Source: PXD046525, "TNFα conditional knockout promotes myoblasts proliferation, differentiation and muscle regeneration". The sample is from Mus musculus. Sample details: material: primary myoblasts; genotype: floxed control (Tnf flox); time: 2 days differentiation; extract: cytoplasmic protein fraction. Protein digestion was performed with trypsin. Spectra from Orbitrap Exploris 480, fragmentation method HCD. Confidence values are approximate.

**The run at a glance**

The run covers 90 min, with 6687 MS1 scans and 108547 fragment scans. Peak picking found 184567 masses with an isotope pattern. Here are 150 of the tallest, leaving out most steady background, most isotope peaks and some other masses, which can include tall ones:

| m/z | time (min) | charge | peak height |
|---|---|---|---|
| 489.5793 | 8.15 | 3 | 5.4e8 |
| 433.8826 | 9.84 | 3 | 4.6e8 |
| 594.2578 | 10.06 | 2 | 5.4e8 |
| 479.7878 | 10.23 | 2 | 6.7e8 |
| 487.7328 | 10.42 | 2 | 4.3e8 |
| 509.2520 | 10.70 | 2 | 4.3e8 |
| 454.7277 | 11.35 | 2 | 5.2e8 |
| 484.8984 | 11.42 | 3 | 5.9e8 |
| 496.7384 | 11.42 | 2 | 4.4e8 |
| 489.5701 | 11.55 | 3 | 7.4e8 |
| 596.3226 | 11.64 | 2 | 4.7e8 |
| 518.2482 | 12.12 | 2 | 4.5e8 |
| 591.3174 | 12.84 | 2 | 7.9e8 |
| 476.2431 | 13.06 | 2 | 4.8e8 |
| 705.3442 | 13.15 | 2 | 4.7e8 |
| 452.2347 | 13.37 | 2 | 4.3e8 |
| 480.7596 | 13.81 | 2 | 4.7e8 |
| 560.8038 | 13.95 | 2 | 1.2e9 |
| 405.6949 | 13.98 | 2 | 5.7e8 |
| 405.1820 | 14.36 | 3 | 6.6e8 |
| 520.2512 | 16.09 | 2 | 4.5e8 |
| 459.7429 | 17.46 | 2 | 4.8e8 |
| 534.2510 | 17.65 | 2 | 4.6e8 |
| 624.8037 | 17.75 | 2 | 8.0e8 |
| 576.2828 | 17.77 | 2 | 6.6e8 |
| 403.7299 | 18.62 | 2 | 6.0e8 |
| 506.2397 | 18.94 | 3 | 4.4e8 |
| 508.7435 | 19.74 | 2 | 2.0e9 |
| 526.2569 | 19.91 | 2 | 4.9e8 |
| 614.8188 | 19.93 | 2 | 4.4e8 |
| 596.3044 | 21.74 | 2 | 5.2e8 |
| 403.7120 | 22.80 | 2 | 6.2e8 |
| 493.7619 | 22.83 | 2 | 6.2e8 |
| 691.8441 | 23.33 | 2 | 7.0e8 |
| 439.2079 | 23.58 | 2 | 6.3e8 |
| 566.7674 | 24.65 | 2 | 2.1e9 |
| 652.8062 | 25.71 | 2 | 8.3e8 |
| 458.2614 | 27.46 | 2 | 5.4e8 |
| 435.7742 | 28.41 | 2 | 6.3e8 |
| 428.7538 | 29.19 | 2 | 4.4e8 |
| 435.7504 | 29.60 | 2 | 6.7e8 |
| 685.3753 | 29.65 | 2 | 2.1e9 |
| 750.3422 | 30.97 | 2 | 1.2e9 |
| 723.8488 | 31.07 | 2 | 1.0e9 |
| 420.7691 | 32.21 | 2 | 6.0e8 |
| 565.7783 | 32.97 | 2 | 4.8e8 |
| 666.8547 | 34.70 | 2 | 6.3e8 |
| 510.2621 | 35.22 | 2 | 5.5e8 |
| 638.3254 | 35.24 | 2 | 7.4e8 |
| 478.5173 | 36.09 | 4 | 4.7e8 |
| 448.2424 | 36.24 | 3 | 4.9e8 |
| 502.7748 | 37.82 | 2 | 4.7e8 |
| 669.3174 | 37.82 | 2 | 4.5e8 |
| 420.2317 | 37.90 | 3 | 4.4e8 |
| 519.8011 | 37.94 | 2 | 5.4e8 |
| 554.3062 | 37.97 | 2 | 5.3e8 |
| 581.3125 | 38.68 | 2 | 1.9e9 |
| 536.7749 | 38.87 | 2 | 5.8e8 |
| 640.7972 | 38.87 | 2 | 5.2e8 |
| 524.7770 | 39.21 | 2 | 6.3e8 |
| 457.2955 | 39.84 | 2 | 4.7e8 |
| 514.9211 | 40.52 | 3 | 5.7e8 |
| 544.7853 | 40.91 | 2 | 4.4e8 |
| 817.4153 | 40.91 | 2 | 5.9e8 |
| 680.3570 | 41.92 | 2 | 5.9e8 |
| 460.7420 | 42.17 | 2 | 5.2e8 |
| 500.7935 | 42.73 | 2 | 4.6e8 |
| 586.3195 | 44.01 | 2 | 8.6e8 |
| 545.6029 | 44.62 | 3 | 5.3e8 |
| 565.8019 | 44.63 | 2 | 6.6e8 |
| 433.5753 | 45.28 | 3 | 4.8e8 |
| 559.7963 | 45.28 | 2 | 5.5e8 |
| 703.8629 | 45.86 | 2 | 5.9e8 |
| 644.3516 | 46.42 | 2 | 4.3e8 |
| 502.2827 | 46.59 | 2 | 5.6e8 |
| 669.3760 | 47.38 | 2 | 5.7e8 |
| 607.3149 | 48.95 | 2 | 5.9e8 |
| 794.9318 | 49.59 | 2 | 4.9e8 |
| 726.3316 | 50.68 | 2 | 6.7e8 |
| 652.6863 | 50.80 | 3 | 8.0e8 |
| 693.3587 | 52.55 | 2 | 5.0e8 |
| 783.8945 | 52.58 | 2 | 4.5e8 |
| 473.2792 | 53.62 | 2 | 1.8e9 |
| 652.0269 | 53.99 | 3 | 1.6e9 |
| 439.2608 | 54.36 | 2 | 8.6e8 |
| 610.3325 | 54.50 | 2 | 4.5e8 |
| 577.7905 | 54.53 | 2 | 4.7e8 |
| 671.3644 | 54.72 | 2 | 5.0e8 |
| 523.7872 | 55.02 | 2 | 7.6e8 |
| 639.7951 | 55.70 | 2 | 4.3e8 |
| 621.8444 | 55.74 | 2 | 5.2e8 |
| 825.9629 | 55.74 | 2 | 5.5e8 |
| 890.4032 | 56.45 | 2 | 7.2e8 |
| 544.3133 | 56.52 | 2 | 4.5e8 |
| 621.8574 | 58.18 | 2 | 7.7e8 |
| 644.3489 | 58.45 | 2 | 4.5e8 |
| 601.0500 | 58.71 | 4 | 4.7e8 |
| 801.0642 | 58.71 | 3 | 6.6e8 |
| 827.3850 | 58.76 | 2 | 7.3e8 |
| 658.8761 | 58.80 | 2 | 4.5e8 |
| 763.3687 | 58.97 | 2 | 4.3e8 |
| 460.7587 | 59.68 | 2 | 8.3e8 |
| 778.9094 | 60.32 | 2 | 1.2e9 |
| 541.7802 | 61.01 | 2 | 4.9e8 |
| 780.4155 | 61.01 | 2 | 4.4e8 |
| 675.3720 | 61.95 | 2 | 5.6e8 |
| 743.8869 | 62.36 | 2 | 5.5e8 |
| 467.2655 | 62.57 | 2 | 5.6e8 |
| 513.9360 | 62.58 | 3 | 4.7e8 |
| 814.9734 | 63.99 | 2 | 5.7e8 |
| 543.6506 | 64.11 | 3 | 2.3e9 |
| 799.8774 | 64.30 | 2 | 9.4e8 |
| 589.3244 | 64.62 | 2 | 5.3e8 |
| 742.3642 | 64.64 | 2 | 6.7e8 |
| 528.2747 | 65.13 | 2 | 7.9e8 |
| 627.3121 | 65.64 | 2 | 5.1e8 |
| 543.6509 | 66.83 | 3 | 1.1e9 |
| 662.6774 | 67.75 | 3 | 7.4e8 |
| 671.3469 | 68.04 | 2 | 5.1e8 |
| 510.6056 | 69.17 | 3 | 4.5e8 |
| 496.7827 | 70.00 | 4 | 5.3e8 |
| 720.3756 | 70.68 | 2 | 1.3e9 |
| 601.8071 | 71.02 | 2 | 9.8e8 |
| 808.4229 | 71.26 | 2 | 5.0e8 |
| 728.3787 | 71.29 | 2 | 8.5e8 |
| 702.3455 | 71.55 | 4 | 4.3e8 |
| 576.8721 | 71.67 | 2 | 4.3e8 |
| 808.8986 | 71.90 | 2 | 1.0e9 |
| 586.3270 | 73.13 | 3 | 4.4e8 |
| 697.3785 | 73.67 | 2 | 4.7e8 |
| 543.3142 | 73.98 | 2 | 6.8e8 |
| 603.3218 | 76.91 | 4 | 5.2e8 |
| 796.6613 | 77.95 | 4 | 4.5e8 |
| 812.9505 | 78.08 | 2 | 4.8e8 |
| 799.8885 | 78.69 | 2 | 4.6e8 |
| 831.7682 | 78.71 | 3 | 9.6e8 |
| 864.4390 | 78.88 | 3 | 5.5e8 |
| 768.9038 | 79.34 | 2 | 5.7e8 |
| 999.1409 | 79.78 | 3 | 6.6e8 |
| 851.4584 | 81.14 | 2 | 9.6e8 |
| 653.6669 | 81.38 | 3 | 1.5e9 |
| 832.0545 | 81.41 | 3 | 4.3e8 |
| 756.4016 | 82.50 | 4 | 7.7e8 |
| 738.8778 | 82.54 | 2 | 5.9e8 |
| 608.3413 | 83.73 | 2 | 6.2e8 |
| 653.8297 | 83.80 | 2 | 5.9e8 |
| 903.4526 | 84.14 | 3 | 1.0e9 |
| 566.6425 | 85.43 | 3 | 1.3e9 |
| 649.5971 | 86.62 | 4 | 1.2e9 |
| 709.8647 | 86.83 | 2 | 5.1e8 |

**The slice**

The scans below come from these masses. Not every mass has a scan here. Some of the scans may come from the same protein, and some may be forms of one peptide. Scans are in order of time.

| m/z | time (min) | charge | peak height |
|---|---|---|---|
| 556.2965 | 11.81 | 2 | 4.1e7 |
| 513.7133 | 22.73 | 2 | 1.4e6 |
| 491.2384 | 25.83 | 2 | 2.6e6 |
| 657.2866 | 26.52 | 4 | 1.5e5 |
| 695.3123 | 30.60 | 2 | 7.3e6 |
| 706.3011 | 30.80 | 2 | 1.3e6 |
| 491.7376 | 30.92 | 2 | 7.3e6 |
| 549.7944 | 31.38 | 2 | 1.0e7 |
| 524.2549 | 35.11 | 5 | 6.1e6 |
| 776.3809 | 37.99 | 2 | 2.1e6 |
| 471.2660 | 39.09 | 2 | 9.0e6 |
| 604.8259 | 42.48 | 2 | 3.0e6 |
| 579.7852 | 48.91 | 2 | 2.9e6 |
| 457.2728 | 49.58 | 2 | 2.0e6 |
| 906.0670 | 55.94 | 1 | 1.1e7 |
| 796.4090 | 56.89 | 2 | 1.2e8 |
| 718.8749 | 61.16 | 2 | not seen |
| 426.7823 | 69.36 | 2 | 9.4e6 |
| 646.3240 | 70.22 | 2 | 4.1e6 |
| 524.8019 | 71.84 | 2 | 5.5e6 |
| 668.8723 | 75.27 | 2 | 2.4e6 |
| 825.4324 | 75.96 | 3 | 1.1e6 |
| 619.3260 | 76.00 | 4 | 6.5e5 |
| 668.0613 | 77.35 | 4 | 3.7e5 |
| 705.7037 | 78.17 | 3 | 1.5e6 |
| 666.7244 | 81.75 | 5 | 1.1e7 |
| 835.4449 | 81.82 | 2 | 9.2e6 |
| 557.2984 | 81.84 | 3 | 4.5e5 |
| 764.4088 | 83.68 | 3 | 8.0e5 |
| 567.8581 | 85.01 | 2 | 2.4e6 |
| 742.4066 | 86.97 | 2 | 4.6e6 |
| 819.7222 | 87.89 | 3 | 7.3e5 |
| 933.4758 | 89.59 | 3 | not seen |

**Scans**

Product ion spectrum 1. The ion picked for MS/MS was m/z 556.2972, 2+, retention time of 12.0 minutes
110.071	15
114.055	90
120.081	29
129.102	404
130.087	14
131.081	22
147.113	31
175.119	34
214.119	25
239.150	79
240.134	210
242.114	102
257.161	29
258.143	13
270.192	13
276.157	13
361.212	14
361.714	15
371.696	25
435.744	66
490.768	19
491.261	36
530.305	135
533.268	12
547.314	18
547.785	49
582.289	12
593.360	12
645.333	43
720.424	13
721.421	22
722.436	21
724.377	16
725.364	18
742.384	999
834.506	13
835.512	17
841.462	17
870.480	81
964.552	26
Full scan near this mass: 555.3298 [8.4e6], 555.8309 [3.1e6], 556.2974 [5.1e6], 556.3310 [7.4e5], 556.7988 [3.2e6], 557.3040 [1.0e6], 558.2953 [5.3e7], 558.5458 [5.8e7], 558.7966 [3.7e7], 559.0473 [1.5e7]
Ions assigned: 175.119 y1 +R, 530.305 y6, 645.333 y7 +D, 742.384 y8 +P, 371.696 y8^2, 870.480 y9 +K, 435.744 y9^2, 114.055 b1 +[+42.0106]-A, 242.114 b2 +Q, 582.289 b5 +KPD, 270.192 y2-18, 724.377 y8-18, 725.364 y8-17, 490.768 y10-18^2, 491.261 y10-17^2, 214.119 a2, 547.785 prec-17^2, 257.161 QK internal
Interpretation: [+42.0106]-AQKPDGGAGLR - 99%
From: Melanoma-associated antigen D1 (Maged1, Q9QYH6)

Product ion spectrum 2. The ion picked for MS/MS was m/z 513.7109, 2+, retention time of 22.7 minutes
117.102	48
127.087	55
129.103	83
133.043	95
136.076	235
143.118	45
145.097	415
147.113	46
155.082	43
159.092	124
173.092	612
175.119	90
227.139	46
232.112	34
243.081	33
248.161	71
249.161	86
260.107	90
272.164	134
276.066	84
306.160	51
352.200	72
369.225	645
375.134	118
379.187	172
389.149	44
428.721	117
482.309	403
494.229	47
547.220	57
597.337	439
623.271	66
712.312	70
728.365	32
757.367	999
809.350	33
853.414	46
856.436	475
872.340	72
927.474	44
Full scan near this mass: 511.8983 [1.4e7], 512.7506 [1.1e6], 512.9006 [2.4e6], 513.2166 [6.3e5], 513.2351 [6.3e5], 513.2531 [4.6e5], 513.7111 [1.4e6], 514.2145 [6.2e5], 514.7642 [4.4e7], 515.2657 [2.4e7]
Ions assigned: 175.119 y1 +R, 306.160 y2 +M, 712.312 y6, 872.340 y7 +C[+57.0215], 155.082 b2 +GP, 127.087 a2, 133.043 C(cam) immonium
Interpretation: GPC[+57.0215]GSFDMR - 90%
From: ATP-dependent RNA helicase DHX30 (Dhx30, Q99PU8)

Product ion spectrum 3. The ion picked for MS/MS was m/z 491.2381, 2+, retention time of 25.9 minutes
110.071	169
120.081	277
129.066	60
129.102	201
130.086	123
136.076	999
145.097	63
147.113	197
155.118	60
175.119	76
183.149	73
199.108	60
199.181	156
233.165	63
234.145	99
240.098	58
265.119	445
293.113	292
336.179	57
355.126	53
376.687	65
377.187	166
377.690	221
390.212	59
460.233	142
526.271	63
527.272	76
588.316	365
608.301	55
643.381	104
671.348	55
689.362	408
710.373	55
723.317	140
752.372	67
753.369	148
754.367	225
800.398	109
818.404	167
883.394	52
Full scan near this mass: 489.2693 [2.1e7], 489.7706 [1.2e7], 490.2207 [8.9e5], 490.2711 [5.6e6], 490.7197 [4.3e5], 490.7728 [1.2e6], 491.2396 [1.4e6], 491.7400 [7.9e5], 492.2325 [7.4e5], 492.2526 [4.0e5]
Ions assigned: 147.113 y1 +K, 390.212 y3 +GW, 588.316 y5 +PT, 689.362 y6 +T, 818.404 y7 +E, 293.113 b2 +YE, 129.102 y1-18, 130.086 y1-17, 671.348 y6-18, 336.179 y6-18^2, 800.398 y7-18, 265.119 a2, 199.108 TP internal, 136.076 Y immonium
Interpretation: YETPTGWK - 99%
From: Phosphoglucomutase-1 (Pgm1, Q9D0F9)

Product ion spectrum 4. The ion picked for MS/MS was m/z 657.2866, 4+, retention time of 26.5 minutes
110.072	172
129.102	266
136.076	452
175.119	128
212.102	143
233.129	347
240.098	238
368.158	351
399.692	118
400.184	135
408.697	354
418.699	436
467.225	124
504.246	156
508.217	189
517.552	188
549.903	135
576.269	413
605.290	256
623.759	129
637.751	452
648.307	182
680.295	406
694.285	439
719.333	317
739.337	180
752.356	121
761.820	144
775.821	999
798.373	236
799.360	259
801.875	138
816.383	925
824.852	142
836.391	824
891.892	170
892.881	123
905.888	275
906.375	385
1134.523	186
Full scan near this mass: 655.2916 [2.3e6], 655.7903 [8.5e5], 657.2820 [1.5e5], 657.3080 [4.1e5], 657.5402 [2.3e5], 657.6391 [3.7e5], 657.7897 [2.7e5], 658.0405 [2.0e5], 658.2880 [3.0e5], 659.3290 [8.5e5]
Ions assigned: 175.119 y1 +R, 504.246 y4 +AEE, 605.290 y5 +T, 719.333 y6 +N, 816.383 y7 +P, 408.697 y7^2, 637.751 b9^2, 694.285 b10^2 +I, 775.821 b11^2 +Y, 517.552 b11^3, 549.903 b12^3 +P, 905.888 b13^2 +Y, 798.373 y7-18, 799.360 y7-17, 399.692 y7-18^2, 400.184 y7-17^2, 212.102 PN internal, 110.072 H immonium, 136.076 Y immonium
Interpretation: KIC[+57.0215]DC[+57.0215]YHC[+57.0215]HIYPYPNTAEER - 90%
From: V-type proton ATPase 116 kDa subunit a 2 (Atp6v0a2, P15920)

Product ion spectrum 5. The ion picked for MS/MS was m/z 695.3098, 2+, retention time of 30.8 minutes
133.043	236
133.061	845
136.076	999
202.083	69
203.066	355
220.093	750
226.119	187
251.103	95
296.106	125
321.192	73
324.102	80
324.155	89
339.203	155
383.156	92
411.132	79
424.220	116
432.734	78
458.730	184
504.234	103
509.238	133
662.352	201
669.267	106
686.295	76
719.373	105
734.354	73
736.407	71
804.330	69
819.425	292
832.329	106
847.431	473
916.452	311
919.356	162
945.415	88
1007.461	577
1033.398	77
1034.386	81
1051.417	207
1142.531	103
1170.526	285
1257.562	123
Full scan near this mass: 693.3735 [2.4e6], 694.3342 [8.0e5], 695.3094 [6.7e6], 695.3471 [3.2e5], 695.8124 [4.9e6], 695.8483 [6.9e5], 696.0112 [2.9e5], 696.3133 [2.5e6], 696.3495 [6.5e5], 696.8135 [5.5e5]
Ions assigned: 133.061 y1 +N, 220.093 y2 +S, 383.156 y3 +Y, 1051.417 y9, 339.203 b3 +LPQ, 662.352 b6 +PPE, 719.373 b7 +G, 847.431 b8 +Q, 1007.461 b9 +C[+57.0215], 1170.526 b10 +Y, 1257.562 b11 +S, 202.083 y2-18, 203.066 y2-17, 1033.398 y9-18, 1034.386 y9-17, 321.192 b3-18, 1142.531 a10, 226.119 PQ internal, 251.103 YS internal, 296.106 C[+57.0215]Y-28 internal, 324.102 C[+57.0215]Y internal, 324.155 PPE internal, 411.132 C[+57.0215]YS internal, 509.238 PPEGQ internal, 669.267 PPEGQC[+57.0215] internal, 133.043 C(cam) immonium, 136.076 Y immonium
Interpretation: LPQPPEGQC[+57.0215]YSN - 98%
From: Ubiquitin-conjugating enzyme E2 variant 1 (Ube2v1, Q9CZY3)

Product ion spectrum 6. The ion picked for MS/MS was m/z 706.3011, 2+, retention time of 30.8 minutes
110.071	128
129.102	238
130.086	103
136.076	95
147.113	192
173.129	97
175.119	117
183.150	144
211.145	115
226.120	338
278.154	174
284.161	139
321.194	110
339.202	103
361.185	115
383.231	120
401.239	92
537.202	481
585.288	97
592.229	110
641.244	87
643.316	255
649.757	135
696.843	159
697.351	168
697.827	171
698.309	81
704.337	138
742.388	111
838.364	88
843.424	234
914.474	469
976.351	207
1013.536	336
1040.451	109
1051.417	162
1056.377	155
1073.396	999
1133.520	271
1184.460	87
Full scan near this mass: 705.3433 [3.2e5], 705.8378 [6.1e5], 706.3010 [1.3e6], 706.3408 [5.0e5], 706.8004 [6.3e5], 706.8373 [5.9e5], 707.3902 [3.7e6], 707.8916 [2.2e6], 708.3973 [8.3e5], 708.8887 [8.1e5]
Ions assigned: 976.351 y8, 1073.396 y9 +P, 211.145 b2 +LP, 339.202 b3 +Q, 1056.377 y9-17, 321.194 b3-18, 183.150 a2, 136.076 Y immonium
Interpretation: LPQPPEGQC[+57.0215]YSN + a sodium ion in place of a proton (+21.982 Da) (site open) - 40%; alternatively something unlisted - 60%
From: Ubiquitin-conjugating enzyme E2 variant 1 (Ube2v1, Q9CZY3), if the peptide is right

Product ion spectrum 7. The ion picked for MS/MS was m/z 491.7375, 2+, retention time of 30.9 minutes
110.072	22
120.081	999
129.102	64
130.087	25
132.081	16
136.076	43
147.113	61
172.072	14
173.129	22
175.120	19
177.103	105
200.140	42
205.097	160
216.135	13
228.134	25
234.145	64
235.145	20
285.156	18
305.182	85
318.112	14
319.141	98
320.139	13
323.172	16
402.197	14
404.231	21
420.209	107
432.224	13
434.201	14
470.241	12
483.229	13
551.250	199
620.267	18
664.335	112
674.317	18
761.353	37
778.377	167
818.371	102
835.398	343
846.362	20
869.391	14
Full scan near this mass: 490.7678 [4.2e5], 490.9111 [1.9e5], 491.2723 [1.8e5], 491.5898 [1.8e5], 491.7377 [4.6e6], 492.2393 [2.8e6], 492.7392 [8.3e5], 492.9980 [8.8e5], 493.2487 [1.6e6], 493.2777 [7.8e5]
Ions assigned: 147.113 y1 +K, 234.145 y2 +S, 305.182 y3 +A, 420.209 y4 +D, 551.250 y5 +M, 664.335 y6 +L, 778.377 y7 +N, 835.398 y8 +G, 205.097 b2 +FG, 319.141 b3 +N, 432.224 b4 +L, 129.102 y1-18, 130.087 y1-17, 216.135 y2-18, 402.197 y4-18, 761.353 y7-17, 818.371 y8-17, 177.103 a2, 404.231 a4, 483.229 prec-17^2, 172.072 GN internal, 200.140 NL-28 internal, 228.134 NL internal, 285.156 GNL internal, 318.112 MDA internal, 120.081 F immonium
Interpretation: FGNLMDASK - 99%
From: Phosphoglucomutase-1 (Pgm1, Q9D0F9)

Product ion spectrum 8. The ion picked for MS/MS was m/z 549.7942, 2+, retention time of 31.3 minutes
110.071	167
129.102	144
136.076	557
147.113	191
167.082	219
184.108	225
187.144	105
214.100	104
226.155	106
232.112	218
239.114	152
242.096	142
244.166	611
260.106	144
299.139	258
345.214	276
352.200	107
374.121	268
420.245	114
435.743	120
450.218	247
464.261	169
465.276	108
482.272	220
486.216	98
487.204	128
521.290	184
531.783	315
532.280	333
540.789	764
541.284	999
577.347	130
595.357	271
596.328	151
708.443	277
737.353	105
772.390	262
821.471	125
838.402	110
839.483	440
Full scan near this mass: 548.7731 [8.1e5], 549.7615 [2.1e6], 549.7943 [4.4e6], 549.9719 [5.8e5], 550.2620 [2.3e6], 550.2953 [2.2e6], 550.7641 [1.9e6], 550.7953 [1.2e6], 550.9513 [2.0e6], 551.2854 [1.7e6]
Ions assigned: 147.113 y1 +K, 244.166 y2 +P, 345.214 y3 +T, 482.272 y4 +H, 595.357 y5 +I, 708.443 y6 +L, 839.483 y7 +M, 420.245 y7^2, 260.106 b2 +QM, 129.102 y1-18, 226.155 y2-18, 464.261 y4-18, 577.347 y5-18, 821.471 y7-18, 242.096 b2-18, 374.121 b3-17, 487.204 b4-17, 737.353 b6-17, 838.402 b7-17, 232.112 a2, 540.789 prec-18^2, 541.284 prec-17^2, 239.114 HT internal, 352.200 IHT internal, 110.071 H immonium
Interpretation: QMMLIHTPK - 99%
From: ATP synthase F(0) complex subunit a (Mtatp6, P00848)

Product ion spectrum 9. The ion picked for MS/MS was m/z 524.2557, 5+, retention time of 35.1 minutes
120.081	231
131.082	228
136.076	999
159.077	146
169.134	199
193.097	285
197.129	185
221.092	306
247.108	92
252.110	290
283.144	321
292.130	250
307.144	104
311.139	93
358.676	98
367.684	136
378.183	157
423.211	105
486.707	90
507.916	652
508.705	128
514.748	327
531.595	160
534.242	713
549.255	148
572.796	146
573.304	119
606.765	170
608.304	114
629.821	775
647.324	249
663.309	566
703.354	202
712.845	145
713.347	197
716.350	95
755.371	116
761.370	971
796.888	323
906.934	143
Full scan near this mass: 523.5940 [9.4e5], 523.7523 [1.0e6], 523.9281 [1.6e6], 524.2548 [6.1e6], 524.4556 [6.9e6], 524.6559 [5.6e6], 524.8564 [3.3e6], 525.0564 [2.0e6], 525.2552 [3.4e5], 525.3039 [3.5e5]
Ions assigned: nothing assigned
Interpretation: not identified

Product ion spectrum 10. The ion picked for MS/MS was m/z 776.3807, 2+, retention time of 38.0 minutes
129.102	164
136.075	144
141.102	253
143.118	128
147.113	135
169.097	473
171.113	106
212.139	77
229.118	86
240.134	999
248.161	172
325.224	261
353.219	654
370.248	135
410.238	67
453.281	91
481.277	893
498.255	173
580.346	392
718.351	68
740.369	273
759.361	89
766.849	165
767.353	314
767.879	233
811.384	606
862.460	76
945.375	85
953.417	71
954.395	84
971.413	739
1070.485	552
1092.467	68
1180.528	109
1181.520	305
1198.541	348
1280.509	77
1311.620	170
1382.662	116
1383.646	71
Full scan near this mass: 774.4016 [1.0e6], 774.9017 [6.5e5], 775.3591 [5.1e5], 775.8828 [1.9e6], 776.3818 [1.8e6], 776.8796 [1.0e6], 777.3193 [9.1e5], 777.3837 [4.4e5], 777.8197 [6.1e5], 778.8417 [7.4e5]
Ions assigned: nothing assigned
Interpretation: not identified

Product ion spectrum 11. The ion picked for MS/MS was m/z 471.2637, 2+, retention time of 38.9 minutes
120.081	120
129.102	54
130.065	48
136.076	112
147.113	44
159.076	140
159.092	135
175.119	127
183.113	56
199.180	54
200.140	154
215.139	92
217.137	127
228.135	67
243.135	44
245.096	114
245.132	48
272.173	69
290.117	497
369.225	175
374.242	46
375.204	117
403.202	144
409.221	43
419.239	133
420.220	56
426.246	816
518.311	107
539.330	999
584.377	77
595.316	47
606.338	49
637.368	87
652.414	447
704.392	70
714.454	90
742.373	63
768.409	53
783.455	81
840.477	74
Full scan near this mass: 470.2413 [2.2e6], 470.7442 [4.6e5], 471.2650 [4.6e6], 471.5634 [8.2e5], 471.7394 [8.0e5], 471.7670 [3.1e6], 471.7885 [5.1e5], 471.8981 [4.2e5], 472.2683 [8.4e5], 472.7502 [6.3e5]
Ions assigned: 175.119 y1 +R, 272.173 y2 +P, 369.225 y3 +P, 426.246 y4 +G, 539.330 y5 +I, 652.414 y6 +I, 783.455 y7 +M, 840.477 y8 +G, 159.076 b2 +TG, 290.117 b3 +M, 403.202 b4 +I, 409.221 y4-17, 375.204 a4, 217.137 MI-28 internal, 245.132 MI internal
Interpretation: TGMIIGPPR - 90%
From: Ubiquitin-conjugating enzyme E2 variant 1 (Ube2v1, Q9CZY3) (or a close relative)

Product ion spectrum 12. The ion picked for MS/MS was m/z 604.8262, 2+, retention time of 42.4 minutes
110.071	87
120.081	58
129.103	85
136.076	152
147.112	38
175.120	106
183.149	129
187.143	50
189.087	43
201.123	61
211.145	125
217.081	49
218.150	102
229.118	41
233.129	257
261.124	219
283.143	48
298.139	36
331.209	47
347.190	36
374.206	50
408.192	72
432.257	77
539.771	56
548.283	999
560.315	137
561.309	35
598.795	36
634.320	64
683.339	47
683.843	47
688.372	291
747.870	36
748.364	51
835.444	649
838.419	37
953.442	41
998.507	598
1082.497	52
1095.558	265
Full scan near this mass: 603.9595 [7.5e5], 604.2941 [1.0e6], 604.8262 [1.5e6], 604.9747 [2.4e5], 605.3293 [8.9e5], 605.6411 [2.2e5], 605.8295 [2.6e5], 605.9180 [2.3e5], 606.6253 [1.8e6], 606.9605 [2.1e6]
Ions assigned: 175.120 y1 +R, 331.209 y3 +GV, 432.257 y4 +T, 560.315 y5 +Q, 688.372 y6 +Q, 835.444 y7 +F, 998.507 y8 +Y, 1095.558 y9 +P, 548.283 y9^2, 211.145 b2 +IP, 374.206 b3 +Y, 539.771 y9-17^2, 183.149 a2, 233.129 PY-28 internal, 261.124 PY internal, 408.192 PYF internal, 120.081 F immonium, 136.076 Y immonium
Interpretation: IPYFQQTGVR - 99%
From: Phosphoglucomutase-1 (Pgm1, Q9D0F9)

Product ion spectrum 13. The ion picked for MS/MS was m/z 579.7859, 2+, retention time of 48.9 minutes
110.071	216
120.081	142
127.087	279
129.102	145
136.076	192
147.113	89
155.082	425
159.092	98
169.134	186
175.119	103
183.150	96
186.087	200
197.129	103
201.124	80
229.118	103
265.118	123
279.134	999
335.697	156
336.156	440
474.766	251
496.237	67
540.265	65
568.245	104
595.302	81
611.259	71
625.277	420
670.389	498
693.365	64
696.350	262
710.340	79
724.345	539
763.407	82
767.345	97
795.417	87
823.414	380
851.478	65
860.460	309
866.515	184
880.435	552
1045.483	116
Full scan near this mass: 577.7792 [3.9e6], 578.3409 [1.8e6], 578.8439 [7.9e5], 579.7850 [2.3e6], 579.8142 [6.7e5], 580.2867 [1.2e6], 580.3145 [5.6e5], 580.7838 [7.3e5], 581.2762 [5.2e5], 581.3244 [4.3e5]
Ions assigned: 279.134 y2 +PY, 336.156 y3 +G, 1045.483 y10, 229.118 b2 +ID, 625.277 b6, 724.345 b7 +V, 823.414 b8 +V, 880.435 b9 +G, 201.124 a2, 696.350 a7, 795.417 a8, 127.087 GP-28 internal, 155.082 GP internal, 110.071 H immonium, 136.076 Y immonium
Interpretation: IDAMHGVVGPY - 99%
From: Phosphoglucomutase-1 (Pgm1, Q9D0F9)

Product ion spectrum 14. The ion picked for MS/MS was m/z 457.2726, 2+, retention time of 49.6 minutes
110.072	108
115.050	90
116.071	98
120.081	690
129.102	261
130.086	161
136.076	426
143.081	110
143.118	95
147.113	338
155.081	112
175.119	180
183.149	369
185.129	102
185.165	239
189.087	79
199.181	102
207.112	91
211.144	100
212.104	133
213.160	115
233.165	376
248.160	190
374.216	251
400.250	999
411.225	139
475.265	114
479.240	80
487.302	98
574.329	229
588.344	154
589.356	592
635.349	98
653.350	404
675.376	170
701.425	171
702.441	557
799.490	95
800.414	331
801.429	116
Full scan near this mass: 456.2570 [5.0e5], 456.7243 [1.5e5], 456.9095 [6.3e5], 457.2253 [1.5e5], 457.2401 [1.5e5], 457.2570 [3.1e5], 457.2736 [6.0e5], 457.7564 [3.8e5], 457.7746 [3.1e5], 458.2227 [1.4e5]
Ions assigned: 147.113 y1 +K, 589.356 y5, 702.441 y6 +I, 799.490 y7 +P, 400.250 y7^2, 115.050 b2 +GG, 212.104 b3 +P, 129.102 y1-18, 130.086 y1-17
Interpretation: GGPIDLTLK - 98%
From: Inhibitor of nuclear factor kappa-B kinase subunit alpha (Chuk, Q60680)

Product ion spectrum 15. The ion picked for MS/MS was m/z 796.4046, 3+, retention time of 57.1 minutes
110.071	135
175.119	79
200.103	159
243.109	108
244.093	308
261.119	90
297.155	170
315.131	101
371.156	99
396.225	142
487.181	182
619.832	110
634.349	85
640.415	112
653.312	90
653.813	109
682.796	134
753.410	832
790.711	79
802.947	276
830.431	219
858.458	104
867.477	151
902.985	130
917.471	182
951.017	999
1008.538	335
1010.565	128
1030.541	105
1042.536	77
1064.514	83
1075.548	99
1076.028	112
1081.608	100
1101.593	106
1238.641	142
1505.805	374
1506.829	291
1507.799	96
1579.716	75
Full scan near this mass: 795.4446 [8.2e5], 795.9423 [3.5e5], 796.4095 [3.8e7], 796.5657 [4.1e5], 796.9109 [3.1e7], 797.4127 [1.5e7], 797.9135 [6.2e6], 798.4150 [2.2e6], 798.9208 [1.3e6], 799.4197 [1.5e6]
Ions assigned: 175.119 y1 +R, 830.431 y8, 917.471 y9 +S, 1030.541 y10 +L, 1101.593 y11 +A, 1238.641 y12 +H, 619.832 y12^2, 1505.805 y15 +PGL, 753.410 y15^2, 802.947 y16^2 +V, 951.017 y19^2 +PAQ, 1008.538 y20^2 +D, 244.093 b3 +GDA, 487.181 b5 +QD, 858.458 y17-17^2, 200.103 AQ internal, 297.155 PAQ internal, 315.131 DAQ internal, 371.156 PASD internal, 396.225 PAQV internal, 110.071 H immonium
Interpretation: GDAQDPAQVPGLHALSPASDATLR - 90%
From: Growth factor receptor-bound protein 14 (Grb14, Q9JLM9)

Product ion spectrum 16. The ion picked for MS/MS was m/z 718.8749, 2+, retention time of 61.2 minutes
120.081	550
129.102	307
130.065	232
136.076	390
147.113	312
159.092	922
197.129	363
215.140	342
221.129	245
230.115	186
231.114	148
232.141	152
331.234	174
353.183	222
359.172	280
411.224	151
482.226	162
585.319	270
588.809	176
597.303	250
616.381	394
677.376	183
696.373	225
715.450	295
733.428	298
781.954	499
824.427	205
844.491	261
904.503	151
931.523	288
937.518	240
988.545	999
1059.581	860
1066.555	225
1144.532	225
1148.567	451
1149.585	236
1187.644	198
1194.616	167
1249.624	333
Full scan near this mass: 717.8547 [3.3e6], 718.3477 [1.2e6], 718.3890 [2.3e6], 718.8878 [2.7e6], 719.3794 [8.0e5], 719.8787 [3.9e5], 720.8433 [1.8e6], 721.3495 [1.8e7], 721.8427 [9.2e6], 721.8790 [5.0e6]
Ions assigned: 147.113 y1 +K, 411.224 y3 +YT, 597.303 y4 +W, 696.373 y5 +V, 824.427 y6 +Q, 937.518 y7 +L, 1066.555 y8 +E, 1194.616 y9 +Q, 129.102 y1-18, 588.809 y9-18^2, 353.183 b3-18, 482.226 b4-18, 215.140 a2, 136.076 Y immonium, 159.092 W immonium
Interpretation: EIQELQVWYTK - 99%
From: Galactocerebrosidase (Galc, P54818)

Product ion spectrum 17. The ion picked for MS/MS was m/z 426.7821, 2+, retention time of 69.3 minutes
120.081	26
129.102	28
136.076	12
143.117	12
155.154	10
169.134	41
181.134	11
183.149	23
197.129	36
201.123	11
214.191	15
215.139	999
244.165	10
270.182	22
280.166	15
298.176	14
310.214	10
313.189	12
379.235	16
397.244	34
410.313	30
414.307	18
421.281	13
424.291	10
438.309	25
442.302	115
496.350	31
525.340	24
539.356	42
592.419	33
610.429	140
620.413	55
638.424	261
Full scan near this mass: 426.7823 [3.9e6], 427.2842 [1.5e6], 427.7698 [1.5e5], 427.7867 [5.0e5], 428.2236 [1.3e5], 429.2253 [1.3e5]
Ions assigned: 215.139 y2 +PV, 442.302 b4, 539.356 b5 +P, 270.182 b5^2, 638.424 b6 +V, 197.129 y2-18, 424.291 b4-18, 620.413 b6-18, 214.191 a2, 414.307 a4, 610.429 a6, 201.123 LS internal, 280.166 SLP-18 internal, 298.176 SLP internal, 310.214 LPV internal, 397.244 SLPV internal
Interpretation: KLSLPVPV - 90%
From: ER lumen protein-retaining receptor 3 (Kdelr3, Q8R1L4)

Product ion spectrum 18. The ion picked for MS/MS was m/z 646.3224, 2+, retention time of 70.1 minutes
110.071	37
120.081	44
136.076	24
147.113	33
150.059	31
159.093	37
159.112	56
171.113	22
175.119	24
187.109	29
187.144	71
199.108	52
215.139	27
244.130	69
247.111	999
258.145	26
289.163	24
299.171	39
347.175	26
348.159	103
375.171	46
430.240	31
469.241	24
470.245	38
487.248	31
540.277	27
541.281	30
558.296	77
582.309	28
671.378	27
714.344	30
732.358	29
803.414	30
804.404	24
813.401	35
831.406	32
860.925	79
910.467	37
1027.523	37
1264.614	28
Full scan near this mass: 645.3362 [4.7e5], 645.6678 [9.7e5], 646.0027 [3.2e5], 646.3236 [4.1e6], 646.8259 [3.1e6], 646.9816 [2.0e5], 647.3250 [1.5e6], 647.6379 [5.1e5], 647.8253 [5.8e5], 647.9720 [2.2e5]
Ions assigned: 175.119 y1 +R, 247.111 b2 +VM[+15.9949], 348.159 b3 +T, 1027.523 y11-18
Interpretation: VM[+15.9949]TASGSSSPVPR - 80%; alternatively something unlisted - 20%
From: Synaptopodin (Synpo, Q8CC35), if the peptide is right

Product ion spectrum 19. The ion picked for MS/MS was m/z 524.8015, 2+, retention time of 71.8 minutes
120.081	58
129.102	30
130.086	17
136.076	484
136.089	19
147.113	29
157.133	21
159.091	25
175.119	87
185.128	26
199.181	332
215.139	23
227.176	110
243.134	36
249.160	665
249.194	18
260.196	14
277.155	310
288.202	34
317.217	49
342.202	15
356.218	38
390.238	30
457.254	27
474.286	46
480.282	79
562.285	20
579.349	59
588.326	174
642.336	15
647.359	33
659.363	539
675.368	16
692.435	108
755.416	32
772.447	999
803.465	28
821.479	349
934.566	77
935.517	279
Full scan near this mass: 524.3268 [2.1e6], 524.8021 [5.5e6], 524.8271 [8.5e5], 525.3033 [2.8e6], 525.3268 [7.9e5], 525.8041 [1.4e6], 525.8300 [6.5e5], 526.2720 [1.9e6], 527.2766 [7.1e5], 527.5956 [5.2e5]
Ions assigned: 175.119 y1 +R, 288.202 y2 +I, 474.286 y3 +W, 588.326 y4 +N, 659.363 y5 +A, 772.447 y6 +L, 935.517 y7 +Y, 277.155 b2 +LY, 390.238 b3 +L, 457.254 y3-17, 642.336 y5-17, 755.416 y6-17, 249.160 a2, 157.133 LA-28 internal, 185.128 LA internal, 136.076 Y immonium, 159.091 W immonium
Interpretation: LYLANWIR - 99%
From: ER lumen protein-retaining receptor 3 (Kdelr3, Q8R1L4)

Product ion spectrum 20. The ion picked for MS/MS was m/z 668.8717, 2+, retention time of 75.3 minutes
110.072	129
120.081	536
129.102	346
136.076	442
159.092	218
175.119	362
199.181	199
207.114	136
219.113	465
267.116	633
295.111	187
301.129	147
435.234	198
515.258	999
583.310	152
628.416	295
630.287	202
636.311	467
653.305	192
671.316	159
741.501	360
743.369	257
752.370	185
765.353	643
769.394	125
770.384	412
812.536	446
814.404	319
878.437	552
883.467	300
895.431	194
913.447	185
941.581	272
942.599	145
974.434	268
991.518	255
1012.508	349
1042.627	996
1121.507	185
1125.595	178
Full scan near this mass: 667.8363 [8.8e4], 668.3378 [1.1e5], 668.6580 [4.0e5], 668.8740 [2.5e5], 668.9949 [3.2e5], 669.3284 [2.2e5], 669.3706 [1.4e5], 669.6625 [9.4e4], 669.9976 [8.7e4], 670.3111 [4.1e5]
Ions assigned: 175.119 y1 +R, 628.416 y5, 741.501 y6 +I, 812.536 y7 +A, 941.581 y8 +E, 1042.627 y9 +T, 295.111 b2 +YM, 267.116 a2, 136.076 Y immonium
Interpretation: YMTEAIQLIVR - 99%
From: Phosphoglucomutase-1 (Pgm1, Q9D0F9)

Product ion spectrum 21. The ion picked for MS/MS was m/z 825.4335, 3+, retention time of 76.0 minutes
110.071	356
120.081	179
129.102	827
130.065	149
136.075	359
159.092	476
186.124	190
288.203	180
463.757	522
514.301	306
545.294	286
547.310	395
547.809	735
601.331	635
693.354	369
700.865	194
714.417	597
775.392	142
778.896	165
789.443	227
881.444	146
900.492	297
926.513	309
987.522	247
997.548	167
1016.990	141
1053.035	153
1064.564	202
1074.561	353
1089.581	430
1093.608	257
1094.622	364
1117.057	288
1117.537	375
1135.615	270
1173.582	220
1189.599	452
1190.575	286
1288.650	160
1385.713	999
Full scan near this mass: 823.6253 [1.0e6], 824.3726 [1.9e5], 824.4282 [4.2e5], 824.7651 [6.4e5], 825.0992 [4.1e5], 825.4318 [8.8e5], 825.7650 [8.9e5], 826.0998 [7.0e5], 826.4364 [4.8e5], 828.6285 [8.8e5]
Ions assigned: 288.203 y2 +LR, 514.301 y4 +PE, 601.331 y5 +S, 714.417 y6 +I, 900.492 y7 +W, 987.522 y8 +S, 1074.561 y9 +S, 1189.599 y10 +D, 1288.650 y11 +V, 1385.713 y12 +P, 693.354 y12^2, 1117.057 y19^2, 1173.582 y20^2 +I, 789.443 b7, 926.513 b8 +H, 463.757 b8^2, 1089.581 b9 +Y, 545.294 b9^2, 700.865 b12^2 +PVD, 778.896 b14-18^2, 110.071 H immonium, 120.081 F immonium, 136.075 Y immonium, 159.092 W immonium
Interpretation: KIEAFLSHYPVDSSWISPELR - 99%
From: ATP-dependent RNA helicase DHX30 (Dhx30, Q99PU8)

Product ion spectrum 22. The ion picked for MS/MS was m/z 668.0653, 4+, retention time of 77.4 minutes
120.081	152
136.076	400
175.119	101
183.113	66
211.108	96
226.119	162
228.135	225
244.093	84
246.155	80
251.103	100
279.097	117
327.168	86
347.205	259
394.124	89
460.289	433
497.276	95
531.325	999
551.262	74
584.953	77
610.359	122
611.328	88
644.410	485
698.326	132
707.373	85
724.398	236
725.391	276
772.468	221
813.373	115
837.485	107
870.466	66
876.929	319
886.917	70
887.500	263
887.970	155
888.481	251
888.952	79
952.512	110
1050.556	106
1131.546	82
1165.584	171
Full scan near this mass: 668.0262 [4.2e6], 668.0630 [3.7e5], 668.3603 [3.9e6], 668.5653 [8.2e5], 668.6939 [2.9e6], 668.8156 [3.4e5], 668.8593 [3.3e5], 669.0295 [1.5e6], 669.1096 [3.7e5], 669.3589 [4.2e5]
Ions assigned: 175.119 y1 +R, 551.262 y4 +DNF, 698.326 y5 +F, 813.373 b15^2, 886.917 b16^2 +F, 120.081 F immonium, 136.076 Y immonium
Interpretation: YPGHGWAAIGTHTFEFAQFDNFR - 60%; alternatively something unlisted - 40%
From: Galactocerebrosidase (Galc, P54818), if the peptide is right
Apparently also in the isolation window: LNPQTGLIDYDQLALTAR, charge 3, m/z 668.03; its peaks: 228.135 b2, 246.155 y2, 347.205 y3, 460.289 y4, 531.325 y5, 644.410 y6, 724.398 b7, 772.468 y7, 837.485 b8, 887.500 y8, 952.512 b9, 1050.556 y9, 1165.584 y10

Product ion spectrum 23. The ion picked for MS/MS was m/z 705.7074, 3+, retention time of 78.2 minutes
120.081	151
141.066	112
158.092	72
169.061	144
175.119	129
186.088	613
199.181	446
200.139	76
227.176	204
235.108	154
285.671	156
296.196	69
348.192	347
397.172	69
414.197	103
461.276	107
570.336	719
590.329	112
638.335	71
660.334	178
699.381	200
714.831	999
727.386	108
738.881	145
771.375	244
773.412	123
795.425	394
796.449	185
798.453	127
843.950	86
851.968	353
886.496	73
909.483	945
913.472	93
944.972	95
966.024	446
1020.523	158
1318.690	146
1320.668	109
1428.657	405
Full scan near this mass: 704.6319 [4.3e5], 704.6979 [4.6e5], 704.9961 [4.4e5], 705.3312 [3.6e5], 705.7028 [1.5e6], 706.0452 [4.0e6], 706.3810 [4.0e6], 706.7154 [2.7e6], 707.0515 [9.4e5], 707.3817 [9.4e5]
Ions assigned: 175.119 y1 +R, 590.329 y5, 727.386 y6 +H, 1428.657 y12, 714.831 y12^2, 771.375 y13^2 +L, 944.972 y16^2 +SFL, 227.176 b2 +II, 461.276 b4 +SF, 158.092 y1-17, 296.196 b3-18, 199.181 a2, 235.108 SF internal, 348.192 ISF internal, 120.081 F immonium
Interpretation: IISFLLPC[+57.0215]DESLHSLQSR - 90%
From: Inhibitor of nuclear factor kappa-B kinase subunit alpha (Chuk, Q60680)

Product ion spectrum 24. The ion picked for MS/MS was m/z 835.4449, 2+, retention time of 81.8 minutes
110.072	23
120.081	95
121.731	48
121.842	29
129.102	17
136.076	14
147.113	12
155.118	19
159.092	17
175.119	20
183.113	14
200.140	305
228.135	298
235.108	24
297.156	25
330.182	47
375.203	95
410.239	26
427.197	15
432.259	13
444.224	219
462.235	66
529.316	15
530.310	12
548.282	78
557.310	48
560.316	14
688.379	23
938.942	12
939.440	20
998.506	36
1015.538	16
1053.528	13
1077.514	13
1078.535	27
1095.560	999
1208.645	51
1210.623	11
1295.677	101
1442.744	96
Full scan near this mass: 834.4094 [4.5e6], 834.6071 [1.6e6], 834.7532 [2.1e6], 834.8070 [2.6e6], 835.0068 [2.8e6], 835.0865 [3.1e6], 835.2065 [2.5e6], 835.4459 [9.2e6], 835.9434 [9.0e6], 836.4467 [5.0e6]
Relative to scan 12, this peptide measures about 461.24 Da heavier. Recurring here: scan 12's y1, y4, y5, y6, y8, y9 and y9^2.
Ions assigned: 175.119 y1 +R, 432.259 y4 +TGV, 560.316 y5 +Q, 688.379 y6 +Q, 998.506 y8 +YF, 1095.560 y9 +P, 548.282 y9^2, 1208.645 y10 +I, 1295.677 y11 +S, 1442.744 y12 +F, 228.135 b2 +NI, 375.203 b3 +F, 462.235 b4 +S, 1078.535 y9-17, 444.224 b4-18, 557.310 b5-18, 200.140 a2, 235.108 FS internal, 120.081 F immonium, 136.076 Y immonium
Interpretation: NIFSIPYFQQTGVR - 90%
From: Phosphoglucomutase-1 (Pgm1, Q9D0F9)

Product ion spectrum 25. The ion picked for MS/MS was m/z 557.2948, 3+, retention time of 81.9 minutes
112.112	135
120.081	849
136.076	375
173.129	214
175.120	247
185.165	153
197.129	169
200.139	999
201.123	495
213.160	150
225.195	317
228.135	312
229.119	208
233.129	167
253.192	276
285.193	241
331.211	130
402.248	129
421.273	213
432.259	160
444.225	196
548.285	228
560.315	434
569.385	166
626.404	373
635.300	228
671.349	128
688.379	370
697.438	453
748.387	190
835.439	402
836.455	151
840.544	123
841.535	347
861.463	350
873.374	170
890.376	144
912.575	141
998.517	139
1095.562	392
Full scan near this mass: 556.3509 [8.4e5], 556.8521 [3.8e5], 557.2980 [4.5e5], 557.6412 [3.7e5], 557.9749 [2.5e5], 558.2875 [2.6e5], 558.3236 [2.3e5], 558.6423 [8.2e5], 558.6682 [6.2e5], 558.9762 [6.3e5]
Same neutral mass as scan 24, in a different charge state and at about the same time. The peaks in common include that scan's b2, y1, y4, y5, y6, y8, y9 and y9^2.
Ions assigned: 175.120 y1 +R, 331.211 y3 +GV, 432.259 y4 +T, 560.315 y5 +Q, 688.379 y6 +Q, 998.517 y8 +YF, 1095.562 y9 +P, 548.285 y9^2, 228.135 b2 +NI, 835.439 b7, 671.349 y6-17, 444.225 b4-18, 200.139 a2, 173.129 SI-28 internal, 201.123 SI internal, 120.081 F immonium, 136.076 Y immonium
Interpretation: NIFSIPYFQQTGVR - 99%
From: Phosphoglucomutase-1 (Pgm1, Q9D0F9)

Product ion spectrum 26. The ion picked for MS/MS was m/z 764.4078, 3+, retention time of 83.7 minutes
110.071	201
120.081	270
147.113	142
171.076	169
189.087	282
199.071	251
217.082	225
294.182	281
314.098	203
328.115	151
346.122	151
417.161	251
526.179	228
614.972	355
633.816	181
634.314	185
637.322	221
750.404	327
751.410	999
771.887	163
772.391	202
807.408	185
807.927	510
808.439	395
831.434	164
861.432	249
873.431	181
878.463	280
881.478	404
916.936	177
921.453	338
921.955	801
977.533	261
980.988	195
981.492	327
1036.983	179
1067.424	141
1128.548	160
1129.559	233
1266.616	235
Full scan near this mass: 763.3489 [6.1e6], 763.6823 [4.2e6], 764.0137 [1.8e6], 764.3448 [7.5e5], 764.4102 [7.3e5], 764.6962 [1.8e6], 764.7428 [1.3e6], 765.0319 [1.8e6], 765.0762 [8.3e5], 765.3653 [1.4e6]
Ions assigned: 751.410 y13^2, 881.478 y15^2 +FL, 217.082 b2 +DT, 346.122 b3 +E, 417.161 b4 +A, 199.071 b2-18, 328.115 b3-18, 772.391 b7-18, 189.087 a2, 110.071 H immonium, 120.081 F immonium
Interpretation: DTEALFLPEVNHLQGPLELR - 90%
From: Sulfhydryl oxidase 1 (Qsox1, Q8BND5)
Apparently also in the isolation window: ESDPSDPNKDMVVQLIDDFK, charge 3, m/z 764.70; its peaks: 147.113 y1, 294.182 y2, 637.322 y5, 750.404 y6, 878.463 y7, 977.533 y8

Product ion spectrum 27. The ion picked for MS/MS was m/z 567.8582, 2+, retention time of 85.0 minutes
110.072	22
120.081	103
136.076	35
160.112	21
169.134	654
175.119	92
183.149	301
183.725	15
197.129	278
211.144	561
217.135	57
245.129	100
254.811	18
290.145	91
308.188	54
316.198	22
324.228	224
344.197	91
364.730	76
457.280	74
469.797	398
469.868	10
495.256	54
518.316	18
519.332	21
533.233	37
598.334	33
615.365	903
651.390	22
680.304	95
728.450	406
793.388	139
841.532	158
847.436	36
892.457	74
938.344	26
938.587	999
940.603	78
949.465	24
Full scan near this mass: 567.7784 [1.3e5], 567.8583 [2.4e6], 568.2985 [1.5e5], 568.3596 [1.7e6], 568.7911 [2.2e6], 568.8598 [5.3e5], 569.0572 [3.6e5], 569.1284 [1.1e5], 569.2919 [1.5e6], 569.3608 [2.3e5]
Ions assigned: 175.119 y1 +R, 518.316 y4 +MVL, 615.365 y5 +P, 308.188 y5^2, 728.450 y6 +L, 364.730 y6^2, 841.532 y7 +L, 938.587 y8 +P, 469.797 y8^2, 519.332 y9^2 +V, 197.129 b2 +PV, 598.334 y5-17, 169.134 a2, 183.149 PL-28 internal, 211.144 PL internal, 324.228 PLL internal, 651.390 PLLPMV internal
Interpretation: PVPLLPMVLR - 99%
From: Protein myomixer (Mymx, Q2Q5T5)

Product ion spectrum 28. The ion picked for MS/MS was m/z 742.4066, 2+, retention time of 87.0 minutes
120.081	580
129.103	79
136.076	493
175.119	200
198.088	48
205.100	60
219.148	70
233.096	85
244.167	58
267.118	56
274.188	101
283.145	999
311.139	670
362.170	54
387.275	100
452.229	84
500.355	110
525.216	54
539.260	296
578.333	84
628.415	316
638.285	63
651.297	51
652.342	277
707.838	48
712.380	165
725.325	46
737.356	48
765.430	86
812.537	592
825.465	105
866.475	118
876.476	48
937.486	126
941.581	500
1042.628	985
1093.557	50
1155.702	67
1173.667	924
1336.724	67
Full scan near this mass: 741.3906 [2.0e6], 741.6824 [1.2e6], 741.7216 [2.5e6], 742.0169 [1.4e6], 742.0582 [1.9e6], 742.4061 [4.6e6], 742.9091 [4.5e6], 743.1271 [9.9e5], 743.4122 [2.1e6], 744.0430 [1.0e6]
Compared with scan 20, the neutral mass is about 147.07 Da heavier. The peaks in common include that scan's y1, y5, y7, y8 and y9.
Ions assigned: 175.119 y1 +R, 274.188 y2 +V, 387.275 y3 +I, 500.355 y4 +L, 628.415 y5 +Q, 812.537 y7 +AI, 941.581 y8 +E, 1042.628 y9 +T, 1173.667 y10 +M, 1336.724 y11 +Y, 311.139 b2 +FY, 578.333 y10-18^2, 525.216 b4-18, 283.145 a2, 205.100 MT-28 internal, 233.096 MT internal, 120.081 F immonium, 136.076 Y immonium
Interpretation: FYMTEAIQLIVR - 99%
From: Phosphoglucomutase-1 (Pgm1, Q9D0F9)

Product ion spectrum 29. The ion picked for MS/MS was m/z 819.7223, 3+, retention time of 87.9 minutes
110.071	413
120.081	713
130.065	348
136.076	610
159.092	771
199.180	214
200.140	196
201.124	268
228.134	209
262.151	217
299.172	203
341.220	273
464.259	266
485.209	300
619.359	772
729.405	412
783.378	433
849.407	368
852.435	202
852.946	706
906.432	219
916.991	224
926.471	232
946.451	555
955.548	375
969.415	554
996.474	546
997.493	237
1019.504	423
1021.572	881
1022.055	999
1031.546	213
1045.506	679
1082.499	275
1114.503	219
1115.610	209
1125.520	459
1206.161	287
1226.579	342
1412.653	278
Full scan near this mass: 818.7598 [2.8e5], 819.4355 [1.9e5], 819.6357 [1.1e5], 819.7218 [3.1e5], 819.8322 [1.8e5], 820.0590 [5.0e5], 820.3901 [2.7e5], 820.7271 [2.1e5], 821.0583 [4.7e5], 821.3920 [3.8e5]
Ions assigned: 262.151 y2 +SR, 619.359 y5 +PFL, 849.407 y7 +DD, 996.474 y8 +F, 1125.520 y9 +E, 1226.579 y10 +T, 1412.653 y11 +W, 464.259 b4, 783.378 b7 +FGD, 946.451 b8 +Y, 1045.506 b9 +V, 200.140 NI-28 internal, 201.124 LS internal, 228.134 NI internal, 110.071 H immonium, 120.081 F immonium, 136.076 Y immonium, 159.092 W immonium
Interpretation: HNIVFGDYVWTEFDDPFLSR - 99%
From: Pachytene checkpoint protein 2 homolog (Trip13, Q3UA06)

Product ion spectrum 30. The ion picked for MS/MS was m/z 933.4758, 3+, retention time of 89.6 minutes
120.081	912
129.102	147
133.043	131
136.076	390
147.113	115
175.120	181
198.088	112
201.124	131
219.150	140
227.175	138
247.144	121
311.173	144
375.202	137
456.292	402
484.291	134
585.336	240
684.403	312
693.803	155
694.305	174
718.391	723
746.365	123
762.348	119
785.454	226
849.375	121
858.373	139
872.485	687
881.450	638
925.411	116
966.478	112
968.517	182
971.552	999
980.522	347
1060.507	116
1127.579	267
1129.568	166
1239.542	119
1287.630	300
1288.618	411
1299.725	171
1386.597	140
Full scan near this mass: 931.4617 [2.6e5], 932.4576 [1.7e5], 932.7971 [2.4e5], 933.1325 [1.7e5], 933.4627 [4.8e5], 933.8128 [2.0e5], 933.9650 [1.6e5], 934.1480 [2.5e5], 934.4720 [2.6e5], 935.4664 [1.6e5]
Ions assigned: 175.120 y1 +R, 456.292 y4 +PAL, 585.336 y5 +E, 684.403 y6 +V, 785.454 y7 +T, 872.485 y8 +S, 971.552 y9 +V, 1299.725 y12 +QSI, 247.144 b2 +VF, 375.202 b3 +Q, 762.348 b7, 925.411 b8 +Y, 1239.542 b11 +AEN, 1386.597 b12 +F, 219.150 a2, 201.124 SI internal, 120.081 F immonium, 136.076 Y immonium
Interpretation: VFQSNAN[+0.9840]YAENFIQSIVSTVEPALR - 50%; alternatively VFQSN[+0.9840]ANYAENFIQSIVSTVEPALR - 45%
From: Phosphoglucomutase-1 (Pgm1, Q9D0F9)

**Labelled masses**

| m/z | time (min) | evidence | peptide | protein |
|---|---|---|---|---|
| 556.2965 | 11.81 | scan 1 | [+42.0106]-AQKPDGGAGLR | Maged1 |
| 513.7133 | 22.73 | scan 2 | GPC[+57.0215]GSFDMR | Dhx30 |
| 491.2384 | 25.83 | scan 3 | YETPTGWK | Pgm1 |
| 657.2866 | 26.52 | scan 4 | KIC[+57.0215]DC[+57.0215]YHC[+57.0215]HIYPYPNTAEER | Atp6v0a2 |
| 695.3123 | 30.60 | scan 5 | LPQPPEGQC[+57.0215]YSN | Ube2v1 |
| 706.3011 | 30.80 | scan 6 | LPQPPEGQC[+57.0215]YSN plus a sodium ion in place of a proton (+21.982 Da), site not determined (only a guess) | Ube2v1, if the peptide is right |
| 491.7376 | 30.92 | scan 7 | FGNLMDASK | Pgm1 |
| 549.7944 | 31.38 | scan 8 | QMMLIHTPK | Mtatp6 |
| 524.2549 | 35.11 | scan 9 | unassigned | - |
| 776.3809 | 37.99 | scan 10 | unassigned | - |
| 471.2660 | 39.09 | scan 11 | TGMIIGPPR | Ube2v1 (or a close relative) |
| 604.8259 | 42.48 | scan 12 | IPYFQQTGVR | Pgm1 |
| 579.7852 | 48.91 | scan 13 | IDAMHGVVGPY | Pgm1 |
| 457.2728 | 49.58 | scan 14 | GGPIDLTLK | Chuk |
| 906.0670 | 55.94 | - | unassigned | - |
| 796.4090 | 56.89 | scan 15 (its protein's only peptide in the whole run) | GDAQDPAQVPGLHALSPASDATLR | Grb14 (rests on one peptide) |
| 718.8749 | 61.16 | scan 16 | EIQELQVWYTK | Galc |
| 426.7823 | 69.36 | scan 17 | KLSLPVPV | Kdelr3 |
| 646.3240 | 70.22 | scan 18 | VM[+15.9949]TASGSSSPVPR (uncertain) | Synpo, if the peptide is right |
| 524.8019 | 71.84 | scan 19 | LYLANWIR | Kdelr3 |
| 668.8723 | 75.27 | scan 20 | YMTEAIQLIVR | Pgm1 |
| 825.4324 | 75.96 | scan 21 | KIEAFLSHYPVDSSWISPELR | Dhx30 |
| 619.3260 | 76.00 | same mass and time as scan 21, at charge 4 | KIEAFLSHYPVDSSWISPELR | Dhx30 |
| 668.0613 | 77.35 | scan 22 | YPGHGWAAIGTHTFEFAQFDNFR (uncertain) | Galc, if the peptide is right |
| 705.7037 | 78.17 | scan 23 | IISFLLPC[+57.0215]DESLHSLQSR | Chuk |
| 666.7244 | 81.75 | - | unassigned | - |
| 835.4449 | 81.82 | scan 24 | NIFSIPYFQQTGVR | Pgm1 |
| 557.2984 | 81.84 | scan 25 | NIFSIPYFQQTGVR | Pgm1 |
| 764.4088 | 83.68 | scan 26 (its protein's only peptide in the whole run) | DTEALFLPEVNHLQGPLELR | Qsox1 (rests on one peptide) |
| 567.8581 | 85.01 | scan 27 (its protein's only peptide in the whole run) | PVPLLPMVLR | Mymx (rests on one peptide) |
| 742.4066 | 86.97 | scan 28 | FYMTEAIQLIVR | Pgm1 |
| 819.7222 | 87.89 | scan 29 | HNIVFGDYVWTEFDDPFLSR | Trip13 |
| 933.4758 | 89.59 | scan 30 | VFQSNAN[+0.9840]YAENFIQSIVSTVEPALR (site uncertain) | Pgm1 |

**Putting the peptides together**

- Scans 2 and 21: 2 peptides of ATP-dependent RNA helicase DHX30 (Dhx30, Q99PU8). These scans cover residues 380-400 and 1204-1212 of its 1217 residues.
- Scans 3, 7, 12, 13, 20, 24, 25, 28 and 30: 8 peptides of Phosphoglucomutase-1 (Pgm1, Q9D0F9). These scans cover residues 28-52, 65-76, 222-232, 316-329, 353-360 and 362-370 of its 562 residues.
- Scans 5 and 11: 2 peptides of Ubiquitin-conjugating enzyme E2 variant 1 (Ube2v1, Q9CZY3). These scans cover residues 49-57 and 136-147 of its 147 residues. 1 of the peptides could also come from a close relative. Scan 6 may belong here too.
- Scans 14 and 23: 2 peptides of Inhibitor of nuclear factor kappa-B kinase subunit alpha (Chuk, Q60680). These scans cover residues 288-296 and 323-340 of its 745 residues.
- Scans 17 and 19: 2 peptides of ER lumen protein-retaining receptor 3 (Kdelr3, Q8R1L4). These scans cover residues 161-168 and 207-214 of its 214 residues.